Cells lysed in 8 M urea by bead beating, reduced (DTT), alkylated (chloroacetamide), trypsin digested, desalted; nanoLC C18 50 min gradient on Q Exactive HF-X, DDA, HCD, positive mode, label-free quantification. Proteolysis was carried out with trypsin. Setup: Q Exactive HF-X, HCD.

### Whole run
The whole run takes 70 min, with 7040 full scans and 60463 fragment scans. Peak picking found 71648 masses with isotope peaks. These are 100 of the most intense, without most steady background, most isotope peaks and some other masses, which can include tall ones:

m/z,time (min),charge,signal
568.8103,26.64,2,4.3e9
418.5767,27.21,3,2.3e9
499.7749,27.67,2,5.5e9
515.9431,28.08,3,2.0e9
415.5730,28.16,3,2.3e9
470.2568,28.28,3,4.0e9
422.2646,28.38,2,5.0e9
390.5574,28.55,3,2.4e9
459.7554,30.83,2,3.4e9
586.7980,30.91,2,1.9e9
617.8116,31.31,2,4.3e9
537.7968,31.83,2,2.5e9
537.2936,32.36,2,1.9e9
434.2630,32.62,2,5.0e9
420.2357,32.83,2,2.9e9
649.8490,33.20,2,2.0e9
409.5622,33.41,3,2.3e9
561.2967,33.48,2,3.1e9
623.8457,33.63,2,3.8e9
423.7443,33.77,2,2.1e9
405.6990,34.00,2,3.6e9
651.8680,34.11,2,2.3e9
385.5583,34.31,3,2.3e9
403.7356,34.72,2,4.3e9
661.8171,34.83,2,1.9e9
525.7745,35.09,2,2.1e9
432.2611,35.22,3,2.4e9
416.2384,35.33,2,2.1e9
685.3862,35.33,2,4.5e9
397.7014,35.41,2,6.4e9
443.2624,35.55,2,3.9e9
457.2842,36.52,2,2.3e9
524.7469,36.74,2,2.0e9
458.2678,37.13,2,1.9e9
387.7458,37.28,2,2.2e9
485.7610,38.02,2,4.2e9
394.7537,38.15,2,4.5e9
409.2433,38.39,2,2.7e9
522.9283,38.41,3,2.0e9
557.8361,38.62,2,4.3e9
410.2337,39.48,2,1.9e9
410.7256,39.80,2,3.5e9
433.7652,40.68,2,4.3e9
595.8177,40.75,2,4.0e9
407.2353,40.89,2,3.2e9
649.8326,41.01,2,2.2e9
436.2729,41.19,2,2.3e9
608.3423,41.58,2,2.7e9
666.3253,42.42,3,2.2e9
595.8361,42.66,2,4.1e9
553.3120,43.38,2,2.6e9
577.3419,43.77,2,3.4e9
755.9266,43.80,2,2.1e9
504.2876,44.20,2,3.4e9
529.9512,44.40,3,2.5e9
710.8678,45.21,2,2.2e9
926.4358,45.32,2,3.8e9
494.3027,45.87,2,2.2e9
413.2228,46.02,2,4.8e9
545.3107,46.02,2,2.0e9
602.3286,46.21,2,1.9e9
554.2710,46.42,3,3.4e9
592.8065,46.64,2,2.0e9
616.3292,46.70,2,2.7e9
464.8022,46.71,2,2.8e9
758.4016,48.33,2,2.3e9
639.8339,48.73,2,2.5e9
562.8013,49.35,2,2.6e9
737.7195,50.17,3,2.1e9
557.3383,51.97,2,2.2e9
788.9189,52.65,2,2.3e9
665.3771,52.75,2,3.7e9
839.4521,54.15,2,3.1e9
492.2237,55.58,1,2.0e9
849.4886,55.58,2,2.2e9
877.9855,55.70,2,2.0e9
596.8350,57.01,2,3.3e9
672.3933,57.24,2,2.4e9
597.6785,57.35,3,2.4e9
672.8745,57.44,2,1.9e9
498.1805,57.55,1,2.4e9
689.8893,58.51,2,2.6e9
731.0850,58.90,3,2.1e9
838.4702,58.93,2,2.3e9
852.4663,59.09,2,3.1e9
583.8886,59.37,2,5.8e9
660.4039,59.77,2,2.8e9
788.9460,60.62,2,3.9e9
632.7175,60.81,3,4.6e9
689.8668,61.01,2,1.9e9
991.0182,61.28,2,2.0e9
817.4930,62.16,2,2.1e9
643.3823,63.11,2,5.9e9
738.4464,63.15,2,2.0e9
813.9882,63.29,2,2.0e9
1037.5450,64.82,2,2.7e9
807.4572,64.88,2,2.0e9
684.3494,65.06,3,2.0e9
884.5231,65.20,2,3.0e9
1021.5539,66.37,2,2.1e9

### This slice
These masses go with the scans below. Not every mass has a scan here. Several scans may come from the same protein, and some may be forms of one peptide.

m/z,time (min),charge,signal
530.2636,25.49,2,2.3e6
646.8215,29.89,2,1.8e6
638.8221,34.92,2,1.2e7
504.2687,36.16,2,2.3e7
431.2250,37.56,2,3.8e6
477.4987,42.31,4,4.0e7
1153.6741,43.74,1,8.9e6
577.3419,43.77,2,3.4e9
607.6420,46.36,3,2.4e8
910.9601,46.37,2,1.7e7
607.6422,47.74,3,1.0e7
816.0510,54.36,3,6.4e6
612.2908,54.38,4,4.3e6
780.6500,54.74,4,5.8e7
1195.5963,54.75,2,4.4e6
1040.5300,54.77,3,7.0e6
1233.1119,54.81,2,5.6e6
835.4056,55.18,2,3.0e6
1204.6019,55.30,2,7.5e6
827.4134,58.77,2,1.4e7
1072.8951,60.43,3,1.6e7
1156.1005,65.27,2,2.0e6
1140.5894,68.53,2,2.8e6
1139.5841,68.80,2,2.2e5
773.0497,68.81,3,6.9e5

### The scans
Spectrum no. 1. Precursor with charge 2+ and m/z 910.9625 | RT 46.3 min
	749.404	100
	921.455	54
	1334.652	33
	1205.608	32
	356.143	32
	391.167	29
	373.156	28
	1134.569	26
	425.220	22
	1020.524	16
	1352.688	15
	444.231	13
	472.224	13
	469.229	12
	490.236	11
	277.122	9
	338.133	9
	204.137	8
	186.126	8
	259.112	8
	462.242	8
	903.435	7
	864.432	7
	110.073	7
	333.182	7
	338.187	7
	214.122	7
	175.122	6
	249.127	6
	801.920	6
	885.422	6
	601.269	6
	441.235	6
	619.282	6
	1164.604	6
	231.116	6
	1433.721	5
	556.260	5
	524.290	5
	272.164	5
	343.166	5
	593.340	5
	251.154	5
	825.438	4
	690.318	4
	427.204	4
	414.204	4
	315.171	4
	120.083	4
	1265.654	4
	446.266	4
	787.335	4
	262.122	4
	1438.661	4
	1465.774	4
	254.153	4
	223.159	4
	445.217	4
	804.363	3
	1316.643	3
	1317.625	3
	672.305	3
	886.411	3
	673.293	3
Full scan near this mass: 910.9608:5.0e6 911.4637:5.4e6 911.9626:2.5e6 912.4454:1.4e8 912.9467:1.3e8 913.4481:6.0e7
Explained peaks: 356.14 (b3); 425.22 (SHIS internal); 1352.69 (y14); 469.23 (b4); 338.13 (b3-H2O); 204.14 (y2); 186.13 (y2-H2O); 110.07 (imm H); 333.18 (y3); 338.19 (SHI internal); 801.92 (y16²⁺); 441.24 (a4); 1164.60 (y12); 556.26 (b5); 272.16 (ASL internal); 593.34 (y5); 315.17 (y3-H2O); 120.08 (imm F); 1265.65 (y13); 446.27 (y4); 1465.77 (y15); 254.15 (ASL-H2O internal)
Hits:
1) MSHISTGGGASLEFIEGK 0.99
From: Phosphoglycerate kinase (pgk, A0A1D2KJJ8)

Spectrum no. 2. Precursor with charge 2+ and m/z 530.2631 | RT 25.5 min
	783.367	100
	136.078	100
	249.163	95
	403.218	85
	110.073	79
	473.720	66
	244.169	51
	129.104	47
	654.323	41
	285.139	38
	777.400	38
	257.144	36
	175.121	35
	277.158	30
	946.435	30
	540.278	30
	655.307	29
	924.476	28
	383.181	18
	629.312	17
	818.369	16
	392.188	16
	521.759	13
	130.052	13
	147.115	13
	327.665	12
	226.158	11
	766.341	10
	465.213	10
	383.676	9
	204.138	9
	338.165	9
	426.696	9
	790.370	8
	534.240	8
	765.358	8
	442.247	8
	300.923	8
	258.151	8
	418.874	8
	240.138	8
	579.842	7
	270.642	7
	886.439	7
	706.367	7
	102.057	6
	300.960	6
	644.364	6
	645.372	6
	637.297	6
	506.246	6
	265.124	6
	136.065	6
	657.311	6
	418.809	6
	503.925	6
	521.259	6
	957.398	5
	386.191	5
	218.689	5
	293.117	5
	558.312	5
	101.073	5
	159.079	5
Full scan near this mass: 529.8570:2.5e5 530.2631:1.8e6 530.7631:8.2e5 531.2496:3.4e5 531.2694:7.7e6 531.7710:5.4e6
Explained peaks: 783.37 (y6); 136.08 (imm Y); 249.16 (a2); 403.22 (y3); 110.07 (imm H); 473.72 (y7²⁺); 654.32 (y5); 175.12 (y1); 277.16 (b2); 946.44 (y7); 540.28 (y4); 383.18 (y6-H2O²⁺); 629.31 (a5); 392.19 (y6²⁺); 327.67 (y5²⁺); 766.34 (y6-NH3); 383.68 (y6-NH3²⁺); 765.36 (y6-H2O); 270.64 (y4²⁺); 102.06 (imm E); 637.30 (y5-NH3); 265.12 (YE-CO internal); 657.31 (b5); 521.26 (p-H2O²⁺); 386.19 (y3-NH3); 293.12 (YE internal)
Hits:
1) LYENHPMR 0.99
From: ABC transporter (CNY62_03295, A0A1D2JTI7)

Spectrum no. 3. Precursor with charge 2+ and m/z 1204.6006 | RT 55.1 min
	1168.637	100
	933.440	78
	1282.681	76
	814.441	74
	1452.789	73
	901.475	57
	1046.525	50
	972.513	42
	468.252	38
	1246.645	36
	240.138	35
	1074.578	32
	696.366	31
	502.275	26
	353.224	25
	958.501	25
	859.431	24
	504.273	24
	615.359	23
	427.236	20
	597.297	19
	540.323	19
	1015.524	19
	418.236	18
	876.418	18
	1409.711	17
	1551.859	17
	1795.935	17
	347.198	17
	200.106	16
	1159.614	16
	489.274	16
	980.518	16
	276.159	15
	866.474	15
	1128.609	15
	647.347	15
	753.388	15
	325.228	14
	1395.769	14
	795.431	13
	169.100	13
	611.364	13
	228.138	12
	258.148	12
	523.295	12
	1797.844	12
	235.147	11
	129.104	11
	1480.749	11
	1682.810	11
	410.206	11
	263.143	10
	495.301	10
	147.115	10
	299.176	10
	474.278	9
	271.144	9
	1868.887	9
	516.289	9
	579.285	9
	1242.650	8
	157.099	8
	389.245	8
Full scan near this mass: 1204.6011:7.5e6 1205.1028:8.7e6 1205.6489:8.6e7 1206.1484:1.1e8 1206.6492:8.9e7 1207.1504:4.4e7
Explained peaks: 933.44 (y11); 1046.53 (y12); 1246.65 (y14); 427.24 (b5); 540.32 (b6); 418.24 (y4); 876.42 (y10); 1409.71 (y15); 347.20 (y3); 1159.61 (y13); 489.27 (y5); 276.16 (y2); 647.35 (y7); 611.36 (b7); 228.14 (b3); 258.15 (y2-H2O); 523.30 (b6-NH3); 1797.84 (y19); 129.10 (a2); 1480.75 (y16); 1682.81 (y18); 410.21 (b5-NH3); 147.12 (y1); 299.18 (VAQ internal); 271.14 (AQA internal); 1868.89 (y20); 157.10 (b2)
Hits:
1) GVAQALADSDAYSIIGGGDSAAAAEK 0.98
From: Phosphoglycerate kinase (pgk, A0A1D2KJJ8)

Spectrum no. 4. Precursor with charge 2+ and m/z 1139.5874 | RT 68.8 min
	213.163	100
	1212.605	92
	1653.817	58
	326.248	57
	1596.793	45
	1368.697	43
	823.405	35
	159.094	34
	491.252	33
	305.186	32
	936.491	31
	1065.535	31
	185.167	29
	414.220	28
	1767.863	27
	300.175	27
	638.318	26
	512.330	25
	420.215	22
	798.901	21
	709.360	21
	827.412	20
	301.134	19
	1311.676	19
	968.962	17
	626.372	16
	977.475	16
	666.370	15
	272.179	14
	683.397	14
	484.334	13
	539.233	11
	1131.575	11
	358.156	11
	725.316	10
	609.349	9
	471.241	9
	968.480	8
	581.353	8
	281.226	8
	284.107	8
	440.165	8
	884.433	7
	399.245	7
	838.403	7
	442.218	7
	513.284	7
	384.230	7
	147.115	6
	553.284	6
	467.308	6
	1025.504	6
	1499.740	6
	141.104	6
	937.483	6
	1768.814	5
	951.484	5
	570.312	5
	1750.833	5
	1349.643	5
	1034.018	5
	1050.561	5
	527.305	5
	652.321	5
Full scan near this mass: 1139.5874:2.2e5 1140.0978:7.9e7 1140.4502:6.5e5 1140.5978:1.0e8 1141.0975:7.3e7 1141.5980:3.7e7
Explained peaks: no assignments
Hits: not identified

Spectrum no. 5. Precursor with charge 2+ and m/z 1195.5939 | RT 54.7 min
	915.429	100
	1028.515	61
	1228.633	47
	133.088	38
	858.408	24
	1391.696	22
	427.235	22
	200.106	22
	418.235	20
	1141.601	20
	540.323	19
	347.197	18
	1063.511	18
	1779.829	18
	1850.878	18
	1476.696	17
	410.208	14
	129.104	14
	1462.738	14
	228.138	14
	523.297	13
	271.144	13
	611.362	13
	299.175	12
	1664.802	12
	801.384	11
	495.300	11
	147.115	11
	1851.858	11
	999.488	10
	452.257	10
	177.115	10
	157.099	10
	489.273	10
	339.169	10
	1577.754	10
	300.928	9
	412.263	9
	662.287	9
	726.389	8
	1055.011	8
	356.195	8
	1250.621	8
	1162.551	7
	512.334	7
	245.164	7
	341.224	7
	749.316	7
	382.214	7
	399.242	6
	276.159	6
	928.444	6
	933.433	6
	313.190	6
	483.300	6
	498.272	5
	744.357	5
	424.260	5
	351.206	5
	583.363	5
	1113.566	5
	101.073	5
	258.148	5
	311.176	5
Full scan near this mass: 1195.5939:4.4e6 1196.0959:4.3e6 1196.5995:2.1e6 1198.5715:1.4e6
Explained peaks: 915.43 (y11); 1028.52 (y12); 1228.63 (y14); 858.41 (y10); 1391.70 (y15); 427.24 (b5); 200.11 (AQ internal); 418.24 (y4); 1141.60 (y13); 540.32 (b6); 347.20 (y3); 1779.83 (y19); 1850.88 (y20); 410.21 (b5-NH3); 129.10 (a2); 1462.74 (y16); 228.14 (b3); 523.30 (b6-NH3); 271.14 (AQA internal); 611.36 (b7); 299.18 (VAQ internal); 1664.80 (y18); 801.38 (y9); 147.12 (y1); 999.49 (b11); 157.10 (b2); 489.27 (y5); 339.17 (b4-NH3); 1577.75 (y17); 726.39 (b8); 356.20 (b4); 1162.55 (b12); 341.22 (IIGG internal); 399.24 (a5); 276.16 (y2); 928.44 (b10); 313.19 (QAL internal); 744.36 (y8); 583.36 (a7); 101.07 (imm Q); 258.15 (y2-H2O)
Hits:
1) GVAQALADSDAYSIIGGGD[Dehydrated]SAAAAEK 0.50
2) GVAQALADSDAYSIIGGGDS[Dehydrated]AAAAEK 0.40
Localization is not certain.
From: Phosphoglycerate kinase (pgk, A0A1D2KJJ8)

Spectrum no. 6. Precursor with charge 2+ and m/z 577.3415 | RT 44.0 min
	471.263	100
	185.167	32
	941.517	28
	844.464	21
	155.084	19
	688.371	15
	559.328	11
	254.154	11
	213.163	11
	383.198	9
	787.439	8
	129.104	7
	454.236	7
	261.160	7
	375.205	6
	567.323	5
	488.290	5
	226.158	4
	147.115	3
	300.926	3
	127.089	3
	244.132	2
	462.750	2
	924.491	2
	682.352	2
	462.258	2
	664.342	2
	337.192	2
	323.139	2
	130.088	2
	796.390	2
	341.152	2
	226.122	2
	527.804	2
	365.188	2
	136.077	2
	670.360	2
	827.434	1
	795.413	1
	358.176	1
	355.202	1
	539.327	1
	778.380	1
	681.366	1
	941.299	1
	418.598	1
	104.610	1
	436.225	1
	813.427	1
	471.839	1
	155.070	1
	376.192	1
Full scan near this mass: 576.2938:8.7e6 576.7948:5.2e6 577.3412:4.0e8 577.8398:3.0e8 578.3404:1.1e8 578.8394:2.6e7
Explained peaks: 471.26 (y9²⁺); 185.17 (a2); 941.52 (y9); 844.46 (y8); 155.08 (PG internal); 688.37 (y6); 559.33 (y5); 254.15 (PGV internal); 213.16 (b2); 383.20 (PGVE internal); 787.44 (y7); 129.10 (y1-H2O); 454.24 (PGVEA internal); 261.16 (y2); 375.21 (y3); 567.32 (PGVEAL internal); 488.29 (y4); 147.12 (y1); 127.09 (PG-CO internal); 244.13 (y2-NH3); 462.75 (y9-NH3²⁺); 924.49 (y9-NH3); 462.26 (y9-H2O²⁺); 130.09 (y1-NH3); 527.80 (y10²⁺); 670.36 (y6-H2O); 827.43 (y8-NH3); 358.18 (y3-NH3)
Hits:
1) VLPGVEALNNK 0.99
From: Phosphoglycerate kinase (pgk, A0A1D2KJJ8)

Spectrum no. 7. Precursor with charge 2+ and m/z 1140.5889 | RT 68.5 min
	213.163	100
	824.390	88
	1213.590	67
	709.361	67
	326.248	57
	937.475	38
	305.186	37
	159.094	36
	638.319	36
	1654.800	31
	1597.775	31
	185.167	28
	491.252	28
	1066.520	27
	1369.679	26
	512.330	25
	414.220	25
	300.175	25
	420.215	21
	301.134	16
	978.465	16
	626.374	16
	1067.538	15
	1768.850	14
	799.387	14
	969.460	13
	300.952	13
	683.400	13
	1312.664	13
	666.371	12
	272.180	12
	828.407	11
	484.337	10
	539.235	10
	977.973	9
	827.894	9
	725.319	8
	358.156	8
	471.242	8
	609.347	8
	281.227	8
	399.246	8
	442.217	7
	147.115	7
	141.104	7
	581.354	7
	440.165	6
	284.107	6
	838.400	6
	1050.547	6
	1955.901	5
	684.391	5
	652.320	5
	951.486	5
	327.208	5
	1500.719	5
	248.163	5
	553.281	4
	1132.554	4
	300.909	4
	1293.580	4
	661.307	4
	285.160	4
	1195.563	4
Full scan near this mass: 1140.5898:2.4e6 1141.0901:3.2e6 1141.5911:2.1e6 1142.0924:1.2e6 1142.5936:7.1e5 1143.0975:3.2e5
Explained peaks: 213.16 (b2); 824.39 (y8); 1213.59 (y11); 709.36 (y7); 326.25 (b3); 937.48 (y9); 305.19 (y3); 159.09 (imm W); 638.32 (y6); 1654.80 (y16); 1597.78 (y15); 185.17 (a2); 491.25 (y5); 1066.52 (y10); 1369.68 (y13); 512.33 (b4); 414.22 (IWN internal); 300.18 (IW internal); 420.22 (y4); 301.13 (WN internal); 626.37 (b5); 1768.85 (y17); 799.39 (y15²⁺); 969.46 (y18-NH3²⁺); 683.40 (b6); 1312.66 (y12); 666.37 (b6-NH3); 272.18 (IW-CO internal); 484.34 (a4); 977.97 (y18²⁺); 358.16 (WNG internal); 471.24 (IWNG internal); 609.35 (b5-NH3); 399.25 (VIW internal); 147.12 (y1); 951.49 (b9-NH3); 1500.72 (y14); 248.16 (y2); 661.31 (PMGVFE internal)
Hits:
1) LVIWNGPMGVFELN[Deamidated]AFADGTK 0.99
From: Phosphoglycerate kinase (pgk, A0A1D2KJJ8)

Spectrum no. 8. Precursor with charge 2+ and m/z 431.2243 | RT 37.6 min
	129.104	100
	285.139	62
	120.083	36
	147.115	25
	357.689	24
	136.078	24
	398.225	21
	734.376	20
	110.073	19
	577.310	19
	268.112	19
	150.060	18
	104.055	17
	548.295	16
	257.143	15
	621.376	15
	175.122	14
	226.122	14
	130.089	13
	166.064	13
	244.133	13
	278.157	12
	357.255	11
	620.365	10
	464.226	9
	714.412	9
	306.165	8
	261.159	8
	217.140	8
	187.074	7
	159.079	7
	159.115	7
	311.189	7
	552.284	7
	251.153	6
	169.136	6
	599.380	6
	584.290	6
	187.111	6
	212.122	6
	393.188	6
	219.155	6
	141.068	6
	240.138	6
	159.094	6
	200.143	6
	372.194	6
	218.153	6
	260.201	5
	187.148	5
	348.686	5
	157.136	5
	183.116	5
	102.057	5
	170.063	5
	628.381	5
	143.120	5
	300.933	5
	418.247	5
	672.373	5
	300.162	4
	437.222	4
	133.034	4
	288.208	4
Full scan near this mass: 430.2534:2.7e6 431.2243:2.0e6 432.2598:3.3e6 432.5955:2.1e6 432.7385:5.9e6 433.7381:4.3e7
Explained peaks: 285.14 (b2); 120.08 (imm F); 357.69 (y6²⁺); 398.23 (b3); 110.07 (imm H); 577.31 (y5); 150.06 (y1); 104.06 (imm M); 257.14 (a2); 278.16 (y2); 464.23 (y4); 584.29 (b5); 393.19 (y3); 348.69 (y6-H2O²⁺); 300.16 (LAD internal); 437.22 (HLAD internal)
Hits:
1) FHLADKM 0.99
From: Phosphoglycerate kinase (pgk, A0A1D2KJJ8)

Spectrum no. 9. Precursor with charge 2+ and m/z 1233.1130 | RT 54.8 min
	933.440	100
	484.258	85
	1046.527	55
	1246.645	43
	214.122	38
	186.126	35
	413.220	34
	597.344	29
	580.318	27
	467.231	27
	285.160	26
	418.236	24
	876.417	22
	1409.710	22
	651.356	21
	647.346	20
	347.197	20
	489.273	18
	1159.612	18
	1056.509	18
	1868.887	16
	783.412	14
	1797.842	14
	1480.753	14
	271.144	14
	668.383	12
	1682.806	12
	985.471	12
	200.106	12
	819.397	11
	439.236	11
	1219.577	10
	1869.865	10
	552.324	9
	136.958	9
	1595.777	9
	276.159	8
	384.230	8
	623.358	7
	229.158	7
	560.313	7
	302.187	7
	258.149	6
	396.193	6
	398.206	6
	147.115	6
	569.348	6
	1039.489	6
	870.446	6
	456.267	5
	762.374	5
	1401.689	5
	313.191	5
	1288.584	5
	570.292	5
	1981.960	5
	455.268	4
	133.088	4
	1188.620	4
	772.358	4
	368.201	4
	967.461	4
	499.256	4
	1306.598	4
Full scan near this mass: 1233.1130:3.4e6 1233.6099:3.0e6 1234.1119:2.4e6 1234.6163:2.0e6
Relative to scan 3, the neutral mass is about 57.02 Da heavier. Recurring here: that scan's y12, y13, y14, y15, y16, y18, y19 and y20. Moved by the same mass: scan 3's b2 to 214.12, b3 to 285.16, b5 to 484.26, b6 to 597.34, b7 to 668.38.
Explained peaks: 933.44 (y11); 484.26 (b5); 1046.53 (y12); 1246.65 (y14); 214.12 (b2); 186.13 (a2); 413.22 (b4); 597.34 (b6); 580.32 (b6-NH3); 467.23 (b5-NH3); 285.16 (b3); 418.24 (y4); 876.42 (y10); 1409.71 (y15); 651.36 (b7-NH3); 647.35 (y7); 347.20 (y3); 489.27 (y5); 1159.61 (y13); 1056.51 (b11); 1868.89 (y20); 783.41 (b8); 1797.84 (y19); 1480.75 (y16); 271.14 (AQA internal); 668.38 (b7); 1682.81 (y18); 985.47 (b10); 200.11 (AQ internal); 819.40 (y9); 1219.58 (b12); 1595.78 (y17); 276.16 (y2); 384.23 (AQAL internal); 560.31 (y6); 258.15 (y2-H2O); 396.19 (b4-NH3); 147.12 (y1); 569.35 (a6); 1039.49 (b11-NH3); 870.45 (b9); 456.27 (a5); 762.37 (y8); 1401.69 (b14-H2O); 313.19 (QAL internal); 1981.96 (y21); 967.46 (b10-H2O)
Hits:
1) [Carbamidomethyl]-GVAQALADSDAYSIIGGGDSAAAAEK 0.75
From: Phosphoglycerate kinase (pgk, A0A1D2KJJ8), if the peptide is right

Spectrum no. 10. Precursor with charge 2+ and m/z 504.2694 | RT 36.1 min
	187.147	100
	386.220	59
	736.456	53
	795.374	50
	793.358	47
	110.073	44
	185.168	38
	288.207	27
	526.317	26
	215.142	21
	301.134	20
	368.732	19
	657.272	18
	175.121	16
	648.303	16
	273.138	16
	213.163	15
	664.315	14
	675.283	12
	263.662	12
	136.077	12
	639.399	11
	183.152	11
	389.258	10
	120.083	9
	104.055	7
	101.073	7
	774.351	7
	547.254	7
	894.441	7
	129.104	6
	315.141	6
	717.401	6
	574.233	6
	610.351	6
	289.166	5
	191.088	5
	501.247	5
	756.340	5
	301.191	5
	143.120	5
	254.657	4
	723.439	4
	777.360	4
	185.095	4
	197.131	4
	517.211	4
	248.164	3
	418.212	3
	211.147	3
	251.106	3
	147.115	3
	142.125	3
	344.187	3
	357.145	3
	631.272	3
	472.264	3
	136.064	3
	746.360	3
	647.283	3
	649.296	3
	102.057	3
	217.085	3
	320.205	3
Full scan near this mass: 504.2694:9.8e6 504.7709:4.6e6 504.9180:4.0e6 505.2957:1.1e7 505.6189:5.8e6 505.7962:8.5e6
Explained peaks: 795.37 (y6); 185.17 (a2); 175.12 (y1); 648.30 (y5); 213.16 (b2); 120.08 (imm F); 547.25 (y4); 894.44 (y7); 289.17 (y2); 777.36 (y6-H2O); 418.21 (y3); 631.27 (y5-NH3); 102.06 (imm E)
Hits:
1) IVFTEENR 0.99
From: Ribosome-dependent mRNA endonuclease (CNY62_06380, A0A1D2LCW6)

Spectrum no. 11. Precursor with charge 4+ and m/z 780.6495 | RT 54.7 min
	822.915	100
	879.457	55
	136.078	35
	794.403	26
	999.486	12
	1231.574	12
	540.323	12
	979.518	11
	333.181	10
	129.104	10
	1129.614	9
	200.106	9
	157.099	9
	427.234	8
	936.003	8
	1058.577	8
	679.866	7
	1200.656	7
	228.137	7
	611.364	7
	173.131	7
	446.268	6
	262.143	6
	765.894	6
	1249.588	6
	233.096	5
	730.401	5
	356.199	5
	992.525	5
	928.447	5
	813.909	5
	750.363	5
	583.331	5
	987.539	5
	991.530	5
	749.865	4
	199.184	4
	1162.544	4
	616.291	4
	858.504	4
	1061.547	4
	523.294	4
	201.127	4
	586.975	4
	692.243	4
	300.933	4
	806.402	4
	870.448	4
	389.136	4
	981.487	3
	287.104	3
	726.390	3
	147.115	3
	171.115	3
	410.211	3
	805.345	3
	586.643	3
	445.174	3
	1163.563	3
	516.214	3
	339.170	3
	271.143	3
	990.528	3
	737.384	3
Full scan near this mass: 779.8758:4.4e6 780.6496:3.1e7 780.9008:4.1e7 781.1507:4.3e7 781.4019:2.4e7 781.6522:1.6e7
Compared with scan 3, this peptide measures about 711.38 Da heavier. Recurring here: that scan's b2, b3, b5, b6, b7 and y1. Moved by the same mass: scan 3's y2 to 987.54 (y8 here), y3 to 1058.58 (y9 here), y4 to 1129.61 (y10 here), y5 to 1200.66 (y11 here).
Explained peaks: 822.92 (y17²⁺); 879.46 (y18²⁺); 136.08 (imm Y); 794.40 (y16²⁺); 999.49 (b11); 1231.57 (b13-H2O); 540.32 (b6); 979.52 (y20²⁺); 333.18 (y3); 129.10 (a2); 1129.61 (y10); 200.11 (AQ internal); 157.10 (b2); 427.23 (b5); 936.00 (y19²⁺); 1058.58 (y9); 679.87 (y13²⁺); 1200.66 (y11); 228.14 (b3); 611.36 (b7); 173.13 (SI-CO internal); 446.27 (y4); 262.14 (y2); 765.89 (y15²⁺); 1249.59 (b13); 730.40 (y6); 356.20 (b4); 928.45 (b10); 813.91 (y17-H2O²⁺); 583.33 (y5); 987.54 (y8); 1162.54 (b12); 858.50 (y7); 523.29 (b6-NH3); 201.13 (SI internal); 586.98 (y18³⁺ 13C); 870.45 (y18-H2O²⁺); 389.14 (ADSD internal); 981.49 (b11-H2O); 287.10 (GGGD internal); 726.39 (b8); 147.12 (y1); 171.12 (VA internal); 410.21 (b5-NH3); 586.64 (y18³⁺); 339.17 (b4-NH3); 271.14 (AQA internal); 737.38 (y14²⁺)
Hits:
1) GVAQALADSDAYSIIGGGDSAAAAEKFHLADK 0.99
From: Phosphoglycerate kinase (pgk, A0A1D2KJJ8)

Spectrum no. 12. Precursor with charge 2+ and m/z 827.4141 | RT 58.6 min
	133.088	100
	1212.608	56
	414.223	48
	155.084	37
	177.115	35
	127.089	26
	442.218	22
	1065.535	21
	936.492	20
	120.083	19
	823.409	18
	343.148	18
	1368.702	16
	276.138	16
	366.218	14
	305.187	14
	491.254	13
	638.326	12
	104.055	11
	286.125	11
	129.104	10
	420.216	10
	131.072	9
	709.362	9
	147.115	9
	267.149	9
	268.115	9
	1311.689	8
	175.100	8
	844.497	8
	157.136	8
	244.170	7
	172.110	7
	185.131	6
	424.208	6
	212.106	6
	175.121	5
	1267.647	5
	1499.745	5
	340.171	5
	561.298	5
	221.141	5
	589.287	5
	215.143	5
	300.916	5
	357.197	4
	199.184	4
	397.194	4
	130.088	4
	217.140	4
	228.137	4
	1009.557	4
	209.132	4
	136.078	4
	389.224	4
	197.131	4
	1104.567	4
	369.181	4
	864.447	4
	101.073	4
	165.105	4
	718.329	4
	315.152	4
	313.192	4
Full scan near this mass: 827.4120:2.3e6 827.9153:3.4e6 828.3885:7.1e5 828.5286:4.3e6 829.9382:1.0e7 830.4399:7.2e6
Against scan 7, this peptide measures about 626.35 Da lighter. Shared peaks include that scan's y1, y3, y4, y5, y6 and y7.
Explained peaks: 1212.61 (y11); 414.22 (a5); 155.08 (b2); 127.09 (a2); 442.22 (b5); 1065.54 (y10); 936.49 (y9); 120.08 (imm F); 823.41 (y8); 343.15 (b4); 1368.70 (y13); 305.19 (y3); 491.25 (y5); 638.33 (y6); 104.06 (imm M); 286.13 (b3); 129.10 (y1-H2O); 420.22 (y4); 709.36 (y7); 147.12 (y1); 268.12 (b3-H2O); 1311.69 (y12); 424.21 (b5-H2O); 1499.75 (y14); 589.29 (b6); 130.09 (y1-NH3); 228.14 (LN internal); 718.33 (b7); 315.15 (a4)
Hits:
1) GPMGVFELNAFADGTK 0.99
From: Phosphoglycerate kinase (pgk, A0A1D2KJJ8)

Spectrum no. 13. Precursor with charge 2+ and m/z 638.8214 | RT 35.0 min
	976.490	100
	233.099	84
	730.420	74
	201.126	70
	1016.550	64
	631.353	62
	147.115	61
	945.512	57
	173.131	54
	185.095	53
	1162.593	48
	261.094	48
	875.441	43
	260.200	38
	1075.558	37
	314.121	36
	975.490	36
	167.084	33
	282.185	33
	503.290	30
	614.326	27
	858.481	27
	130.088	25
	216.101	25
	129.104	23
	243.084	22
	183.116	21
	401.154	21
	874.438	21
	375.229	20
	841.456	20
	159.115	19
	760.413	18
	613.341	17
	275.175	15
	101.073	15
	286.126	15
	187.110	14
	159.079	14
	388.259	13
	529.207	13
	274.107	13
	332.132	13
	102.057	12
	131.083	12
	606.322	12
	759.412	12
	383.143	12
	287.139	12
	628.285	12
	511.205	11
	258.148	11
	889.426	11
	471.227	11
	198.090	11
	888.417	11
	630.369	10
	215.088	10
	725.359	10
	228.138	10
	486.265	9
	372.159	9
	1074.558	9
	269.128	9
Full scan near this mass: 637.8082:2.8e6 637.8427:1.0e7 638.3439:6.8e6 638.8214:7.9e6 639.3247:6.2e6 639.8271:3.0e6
Explained peaks: 233.10 (a2); 730.42 (y6); 1016.55 (y9); 631.35 (y5); 147.12 (y1); 945.51 (y8); 261.09 (b2); 260.20 (y2); 314.12 (b3-H2O); 503.29 (y4); 614.33 (y5-NH3); 858.48 (y7); 130.09 (y1-NH3); 216.10 (SQ internal); 129.10 (y1-H2O); 243.08 (b2-H2O); 401.15 (b4-H2O); 375.23 (y3); 841.46 (y7-NH3); 613.34 (y5-H2O); 101.07 (imm Q); 159.08 (AS internal); 332.13 (b3); 102.06 (a1); 131.08 (AS-CO internal); 287.14 (ASQ internal); 628.29 (b6-H2O); 471.23 (VQQD internal); 198.09 (SQ-H2O internal); 228.14 (QV internal); 486.27 (y4-NH3); 372.16 (QQD internal); 269.13 (ASQ-H2O internal)
Hits:
1) EMASQVQQDIK 0.99
From: Ribosome-dependent mRNA endonuclease (CNY62_06380, A0A1D2LCW6)
Likely interfering peptide: ISVTDENQLQK, 2+, precursor 637.84. Ions: 201.13 (b2); 275.18 (y2); 388.26 (y3); 630.37 (y5); 759.41 (y6); 874.44 (y7); 975.49 (y8); 1074.56 (y9)

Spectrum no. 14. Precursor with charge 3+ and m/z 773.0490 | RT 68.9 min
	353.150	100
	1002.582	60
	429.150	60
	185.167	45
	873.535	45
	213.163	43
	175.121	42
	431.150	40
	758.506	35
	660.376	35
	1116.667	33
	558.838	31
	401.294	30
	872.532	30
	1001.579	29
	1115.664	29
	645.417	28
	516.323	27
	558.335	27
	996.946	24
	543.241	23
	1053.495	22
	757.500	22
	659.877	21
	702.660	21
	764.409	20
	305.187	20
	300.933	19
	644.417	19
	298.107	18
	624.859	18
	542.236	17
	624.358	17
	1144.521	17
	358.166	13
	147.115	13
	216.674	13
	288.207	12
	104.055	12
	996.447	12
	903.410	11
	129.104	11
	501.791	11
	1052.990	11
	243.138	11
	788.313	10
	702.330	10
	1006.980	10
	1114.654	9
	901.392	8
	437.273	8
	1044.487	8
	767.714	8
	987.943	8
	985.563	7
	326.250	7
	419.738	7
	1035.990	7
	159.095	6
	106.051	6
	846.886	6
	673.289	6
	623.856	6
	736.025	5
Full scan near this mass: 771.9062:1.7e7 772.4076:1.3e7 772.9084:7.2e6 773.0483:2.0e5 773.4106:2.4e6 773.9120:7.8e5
Explained peaks: no assignments
Hits: no confident match

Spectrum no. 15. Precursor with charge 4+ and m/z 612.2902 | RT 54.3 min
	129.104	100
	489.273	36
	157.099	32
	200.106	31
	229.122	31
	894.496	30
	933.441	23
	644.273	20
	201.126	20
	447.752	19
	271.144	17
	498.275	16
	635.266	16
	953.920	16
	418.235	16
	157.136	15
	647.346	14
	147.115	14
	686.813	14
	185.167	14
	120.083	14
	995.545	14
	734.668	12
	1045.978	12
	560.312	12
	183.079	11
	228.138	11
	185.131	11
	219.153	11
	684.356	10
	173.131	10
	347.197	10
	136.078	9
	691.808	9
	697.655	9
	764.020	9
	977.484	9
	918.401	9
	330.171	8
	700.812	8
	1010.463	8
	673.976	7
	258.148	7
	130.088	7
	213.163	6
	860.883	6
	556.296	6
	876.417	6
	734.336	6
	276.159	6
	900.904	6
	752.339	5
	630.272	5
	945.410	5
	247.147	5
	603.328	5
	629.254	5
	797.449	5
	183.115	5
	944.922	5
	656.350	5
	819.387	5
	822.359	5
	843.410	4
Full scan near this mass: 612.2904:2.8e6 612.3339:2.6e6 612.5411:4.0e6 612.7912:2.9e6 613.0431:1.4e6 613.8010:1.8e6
Relative to scan 3, this peptide measures about 37.95 Da heavier. Recurring here: scan 3's y1, y2, y3, y4, y5, y7, y10 and y11.
Explained peaks: 129.10 (a2); 489.27 (y5); 157.10 (b2); 200.11 (AQ internal); 933.44 (y11); 201.13 (SI internal); 271.14 (AQA internal); 953.92 (y20²⁺); 418.24 (y4); 157.14 (AL-CO internal); 647.35 (y7); 147.12 (y1); 1045.98 (y22²⁺); 560.31 (y6); 228.14 (b3); 185.13 (AL internal); 173.13 (SI-CO internal); 347.20 (y3); 136.08 (imm Y); 918.40 (y19²⁺); 330.17 (y3-NH3); 1010.46 (y21²⁺); 258.15 (y2-H2O); 130.09 (y1-NH3); 860.88 (y18²⁺); 876.42 (y10); 276.16 (y2); 945.41 (y20-NH3²⁺); 183.12 (SI-H2O internal)
Hits:
1) GVAQALADSDAYSIIGGGDSAAAAEK + a calcium ion in place of two protons (+37.947 Da) (site open) 0.90
From: Phosphoglycerate kinase (pgk, A0A1D2KJJ8)

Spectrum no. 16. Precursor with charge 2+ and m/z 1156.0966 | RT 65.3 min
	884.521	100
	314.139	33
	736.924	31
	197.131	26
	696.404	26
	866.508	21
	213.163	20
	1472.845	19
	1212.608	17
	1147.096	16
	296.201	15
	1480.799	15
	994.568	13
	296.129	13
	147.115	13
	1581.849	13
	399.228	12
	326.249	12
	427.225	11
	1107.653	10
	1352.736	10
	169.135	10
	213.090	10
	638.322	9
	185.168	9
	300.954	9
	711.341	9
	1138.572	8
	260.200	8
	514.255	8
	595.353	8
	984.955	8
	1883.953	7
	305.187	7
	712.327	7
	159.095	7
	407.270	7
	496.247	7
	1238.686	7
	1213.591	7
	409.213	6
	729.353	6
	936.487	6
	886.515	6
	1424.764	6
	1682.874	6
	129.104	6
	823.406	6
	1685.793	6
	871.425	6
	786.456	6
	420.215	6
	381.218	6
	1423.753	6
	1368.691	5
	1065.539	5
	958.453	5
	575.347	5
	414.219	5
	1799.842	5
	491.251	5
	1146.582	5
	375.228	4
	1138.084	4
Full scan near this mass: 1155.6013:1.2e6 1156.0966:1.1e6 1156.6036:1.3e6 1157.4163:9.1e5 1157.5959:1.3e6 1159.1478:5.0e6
Relative to scan 7, the neutral mass is about 31.02 Da heavier. Shared peaks include scan 7's b2, b3, y1, y3, y4, y5 and y6. Moved by the same mass: that scan's y16 to 1685.79, y17 to 1799.84.
Explained peaks: 213.16 (b2); 1212.61 (y11); 1147.10 (p-H2O²⁺); 147.12 (y1); 326.25 (b3); 638.32 (y6); 185.17 (a2); 984.96 (y18-NH3²⁺); 305.19 (y3); 159.10 (imm W); 936.49 (y9); 129.10 (y1-H2O); 823.41 (y8); 1685.79 (y16); 420.22 (y4); 1368.69 (y13); 1065.54 (y10); 414.22 (IWN internal); 1799.84 (y17); 491.25 (y5)
Hits:
1) LVIWNGP[Oxidation]M[Oxidation]GVFELNAFADGTK 0.50
2) LVIW[Oxidation]NGPM[Oxidation]GVFELNAFADGTK 0.20
Localization is not certain.
From: Phosphoglycerate kinase (pgk, A0A1D2KJJ8), if the peptide is right

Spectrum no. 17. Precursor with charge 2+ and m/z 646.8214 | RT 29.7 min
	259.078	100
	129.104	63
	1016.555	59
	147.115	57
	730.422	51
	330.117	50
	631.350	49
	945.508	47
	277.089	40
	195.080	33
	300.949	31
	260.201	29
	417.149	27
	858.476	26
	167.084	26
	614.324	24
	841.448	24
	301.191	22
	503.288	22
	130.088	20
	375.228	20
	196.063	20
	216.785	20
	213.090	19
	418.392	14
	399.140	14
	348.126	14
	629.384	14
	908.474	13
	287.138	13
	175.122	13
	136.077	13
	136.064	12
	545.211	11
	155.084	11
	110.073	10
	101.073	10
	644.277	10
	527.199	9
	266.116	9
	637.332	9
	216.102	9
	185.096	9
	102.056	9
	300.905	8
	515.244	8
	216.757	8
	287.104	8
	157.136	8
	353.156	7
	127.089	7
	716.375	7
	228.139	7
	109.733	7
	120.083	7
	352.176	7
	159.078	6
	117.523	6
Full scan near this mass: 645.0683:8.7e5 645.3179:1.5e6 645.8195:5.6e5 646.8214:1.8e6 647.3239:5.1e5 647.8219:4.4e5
Relative to scan 13, the neutral mass is about 16.00 Da heavier. Recurring here: that scan's y2, y3, y4, y5, y6, y7, y8 and y9. Moved by the same mass: scan 13's b2 to 277.09, b3 to 348.13.
Explained peaks: 259.08 (b2-H2O); 129.10 (y1-H2O); 1016.56 (y9); 147.12 (y1); 730.42 (y6); 330.12 (b3-H2O); 631.35 (y5); 945.51 (y8); 277.09 (b2); 260.20 (y2); 417.15 (b4-H2O); 858.48 (y7); 614.32 (y5-NH3); 841.45 (y7-NH3); 503.29 (y4); 130.09 (y1-NH3); 375.23 (y3); 213.09 (b2-CH4SO); 348.13 (b3); 287.14 (ASQ internal); 545.21 (b5-H2O); 101.07 (imm Q); 644.28 (b6-H2O); 216.10 (SQ internal); 102.06 (a1); 228.14 (QV internal); 159.08 (AS internal)
Hits:
1) EM[Oxidation]ASQVQQDIK 0.99
From: Ribosome-dependent mRNA endonuclease (CNY62_06380, A0A1D2LCW6)

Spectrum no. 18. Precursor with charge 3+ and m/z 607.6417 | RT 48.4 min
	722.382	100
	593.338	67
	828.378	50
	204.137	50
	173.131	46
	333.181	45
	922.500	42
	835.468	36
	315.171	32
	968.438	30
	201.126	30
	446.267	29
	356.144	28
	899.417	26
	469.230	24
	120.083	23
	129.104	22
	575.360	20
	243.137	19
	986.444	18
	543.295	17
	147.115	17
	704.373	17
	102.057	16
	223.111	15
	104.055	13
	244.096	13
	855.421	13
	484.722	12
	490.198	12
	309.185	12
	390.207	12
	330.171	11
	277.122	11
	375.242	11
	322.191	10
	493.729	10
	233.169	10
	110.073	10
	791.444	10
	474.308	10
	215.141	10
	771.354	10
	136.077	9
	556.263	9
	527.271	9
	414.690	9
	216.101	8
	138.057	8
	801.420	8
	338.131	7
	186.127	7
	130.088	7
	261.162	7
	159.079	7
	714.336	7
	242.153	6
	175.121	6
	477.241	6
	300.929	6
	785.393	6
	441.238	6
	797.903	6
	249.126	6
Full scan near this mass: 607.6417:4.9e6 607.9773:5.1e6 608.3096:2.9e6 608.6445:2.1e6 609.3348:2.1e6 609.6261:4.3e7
Same neutral mass as scan 1, at another charge, but 2 min later. The peaks in common include that scan's b3, b4, b5, y2, y3, y4 and y5.
Explained peaks: 722.38 (y6); 593.34 (y5); 828.38 (b9); 204.14 (y2); 173.13 (IS-CO internal); 333.18 (y3); 922.50 (y8); 835.47 (y7); 315.17 (y3-H2O); 968.44 (b11-H2O); 201.13 (IS internal); 446.27 (y4); 356.14 (b3); 899.42 (b10); 469.23 (b4); 120.08 (imm F); 129.10 (y1-H2O); 243.14 (LE internal); 986.44 (b11); 147.12 (y1); 704.37 (y6-H2O); 102.06 (imm E); 104.06 (imm M); 484.72 (b11-H2O²⁺); 390.21 (LEF internal); 330.17 (SLE internal); 277.12 (EF internal); 493.73 (b11²⁺); 233.17 (FI-CO internal); 110.07 (imm H); 215.14 (LE-CO internal); 771.35 (b8); 556.26 (b5); 414.69 (b9²⁺); 216.10 (TGG internal); 338.13 (b3-H2O); 186.13 (y2-H2O); 130.09 (y1-NH3); 261.16 (FI internal); 159.08 (TG internal); 714.34 (b7); 477.24 (SLEF internal); 441.24 (a4); 249.13 (EF-CO internal)
Hits:
1) MSHISTGGGASLEFIEGK 0.99
From: Phosphoglycerate kinase (pgk, A0A1D2KJJ8)

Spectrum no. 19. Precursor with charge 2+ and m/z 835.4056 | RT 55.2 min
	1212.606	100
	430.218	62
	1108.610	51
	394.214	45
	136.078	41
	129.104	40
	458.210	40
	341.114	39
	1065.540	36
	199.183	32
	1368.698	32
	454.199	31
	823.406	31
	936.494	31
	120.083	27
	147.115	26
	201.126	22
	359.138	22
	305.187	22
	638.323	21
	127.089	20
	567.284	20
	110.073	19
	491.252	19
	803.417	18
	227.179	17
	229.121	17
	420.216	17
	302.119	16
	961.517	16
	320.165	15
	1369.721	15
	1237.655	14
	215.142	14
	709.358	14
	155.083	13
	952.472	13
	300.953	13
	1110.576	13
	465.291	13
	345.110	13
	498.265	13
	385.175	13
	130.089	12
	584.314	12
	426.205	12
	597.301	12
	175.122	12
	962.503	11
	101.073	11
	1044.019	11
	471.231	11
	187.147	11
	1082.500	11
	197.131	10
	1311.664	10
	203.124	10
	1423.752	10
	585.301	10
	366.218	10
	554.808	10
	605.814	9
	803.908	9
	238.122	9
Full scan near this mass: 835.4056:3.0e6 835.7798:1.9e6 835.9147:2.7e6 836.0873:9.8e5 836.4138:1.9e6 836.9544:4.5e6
Compared with scan 12, this peptide measures about 15.98 Da heavier. Recurring here: scan 12's y6, y7, y8, y9, y10, y11, y12 and y13. Shifted by that mass: scan 12's b4 to 359.14, b5 to 458.21.
Explained peaks: 1212.61 (y11); 430.22 (a5); 394.21 (b5-CH4SO); 129.10 (y1-H2O); 458.21 (b5); 1065.54 (y10); 1368.70 (y13); 823.41 (y8); 936.49 (y9); 120.08 (imm F); 147.12 (y1); 359.14 (b4); 305.19 (y3); 638.32 (y6); 127.09 (a2); 491.25 (y5); 420.22 (y4); 302.12 (b3); 709.36 (y7); 155.08 (b2); 130.09 (y1-NH3); 1311.66 (y12); 238.12 (b3-CH4SO)
Hits:
1) GPM[Oxidation]GVFELNAFADGTK 0.99
From: Phosphoglycerate kinase (pgk, A0A1D2KJJ8)

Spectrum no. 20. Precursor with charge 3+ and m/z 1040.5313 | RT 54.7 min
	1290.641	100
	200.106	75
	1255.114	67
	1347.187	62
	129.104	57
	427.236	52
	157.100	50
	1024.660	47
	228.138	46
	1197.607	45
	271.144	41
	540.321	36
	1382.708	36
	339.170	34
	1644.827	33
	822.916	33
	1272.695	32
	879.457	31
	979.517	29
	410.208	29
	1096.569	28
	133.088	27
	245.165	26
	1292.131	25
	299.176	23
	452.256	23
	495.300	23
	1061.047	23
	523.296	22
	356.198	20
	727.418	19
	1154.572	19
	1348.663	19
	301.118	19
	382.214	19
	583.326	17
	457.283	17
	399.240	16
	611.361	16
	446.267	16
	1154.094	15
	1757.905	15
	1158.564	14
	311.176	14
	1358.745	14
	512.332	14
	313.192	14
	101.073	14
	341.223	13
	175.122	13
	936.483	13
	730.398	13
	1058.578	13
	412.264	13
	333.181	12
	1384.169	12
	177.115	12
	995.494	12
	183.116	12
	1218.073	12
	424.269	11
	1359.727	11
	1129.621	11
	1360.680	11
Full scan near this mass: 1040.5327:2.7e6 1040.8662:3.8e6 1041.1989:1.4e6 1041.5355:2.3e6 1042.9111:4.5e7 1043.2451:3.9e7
The same neutral mass as scan 11, in a different charge state and at about the same time. Recurring here: that scan's y4, y5, y6, y9, y10, y17²⁺, y18²⁺ and y20²⁺.
Explained peaks: 1290.64 (y26²⁺); 200.11 (AQ internal); 1255.11 (y25²⁺); 1347.19 (y27²⁺); 129.10 (a2); 427.24 (b5); 157.10 (b2); 228.14 (b3); 1197.61 (y24²⁺); 271.14 (AQA internal); 540.32 (b6); 1382.71 (y28²⁺); 339.17 (b4-NH3); 1644.83 (y17); 822.92 (y17²⁺); 879.46 (y18²⁺); 979.52 (y20²⁺); 410.21 (b5-NH3); 1096.57 (y22²⁺); 299.18 (VAQ internal); 1061.05 (y21²⁺); 523.30 (b6-NH3); 356.20 (b4); 583.33 (y5); 399.24 (a5); 611.36 (b7); 446.27 (y4); 1154.09 (y23²⁺); 1757.91 (y18); 313.19 (QAL internal); 101.07 (imm Q); 341.22 (IIGG internal); 730.40 (y6); 1058.58 (y9); 333.18 (y3); 1129.62 (y10)
Hits:
1) GVAQALADSDAYSIIGGGDSAAAAEKFHLADK 0.99
From: Phosphoglycerate kinase (pgk, A0A1D2KJJ8)

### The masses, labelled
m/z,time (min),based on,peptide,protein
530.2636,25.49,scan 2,LYENHPMR,ABC transporter (A0A1D2JTI7)
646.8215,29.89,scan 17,EM[Oxidation]ASQVQQDIK,Ribosome-dependent mRNA endonuclease (A0A1D2LCW6)
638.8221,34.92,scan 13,EMASQVQQDIK,Ribosome-dependent mRNA endonuclease (A0A1D2LCW6)
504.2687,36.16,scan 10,IVFTEENR,Ribosome-dependent mRNA endonuclease (A0A1D2LCW6)
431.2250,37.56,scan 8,FHLADKM,pgk
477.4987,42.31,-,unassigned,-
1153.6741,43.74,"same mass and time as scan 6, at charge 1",VLPGVEALNNK,pgk
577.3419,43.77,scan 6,VLPGVEALNNK,pgk
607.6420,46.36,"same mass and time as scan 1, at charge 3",MSHISTGGGASLEFIEGK,pgk
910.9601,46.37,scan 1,MSHISTGGGASLEFIEGK,pgk
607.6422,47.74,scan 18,MSHISTGGGASLEFIEGK,pgk
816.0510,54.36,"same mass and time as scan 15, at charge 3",GVAQALADSDAYSIIGGGDSAAAAEK + a calcium ion in place of two protons (+37.947 Da) (site open),pgk
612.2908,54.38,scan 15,"GVAQALADSDAYSIIGGGDSAAAAEK plus a calcium ion in place of two protons (+37.947 Da), site not determined",pgk
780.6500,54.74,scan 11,GVAQALADSDAYSIIGGGDSAAAAEKFHLADK,pgk
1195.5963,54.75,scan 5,GVAQALADSDAYSIIGGGD[Dehydrated]SAAAAEK (site uncertain),pgk
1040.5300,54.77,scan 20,GVAQALADSDAYSIIGGGDSAAAAEKFHLADK,pgk
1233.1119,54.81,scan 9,[Carbamidomethyl]-GVAQALADSDAYSIIGGGDSAAAAEK (uncertain),"pgk, if the peptide is right"
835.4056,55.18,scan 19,GPM[Oxidation]GVFELNAFADGTK,pgk
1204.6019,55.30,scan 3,GVAQALADSDAYSIIGGGDSAAAAEK,pgk
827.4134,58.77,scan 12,GPMGVFELNAFADGTK,pgk
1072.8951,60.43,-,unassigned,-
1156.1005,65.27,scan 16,LVIWNGP[Oxidation]M[Oxidation]GVFELNAFADGTK (uncertain),"pgk, if the peptide is right"
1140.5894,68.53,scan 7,LVIWNGPMGVFELN[Deamidated]AFADGTK,pgk
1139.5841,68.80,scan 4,unassigned,-
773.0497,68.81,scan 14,unassigned,-

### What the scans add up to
- Scans 1, 3, 5, 6, 7, 8, 11, 12, 15, 18, 19 and 20: 7 peptides of Phosphoglycerate kinase (pgk, A0A1D2KJJ8). These scans cover residues 312-393 of its 393 residues. Scans 9 and 16 may belong here too.
- Scans 10, 13 and 17: 2 peptides of Ribosome-dependent mRNA endonuclease (CNY62_06380, A0A1D2LCW6). These scans cover residues 72-79 and 131-141 of its 173 residues.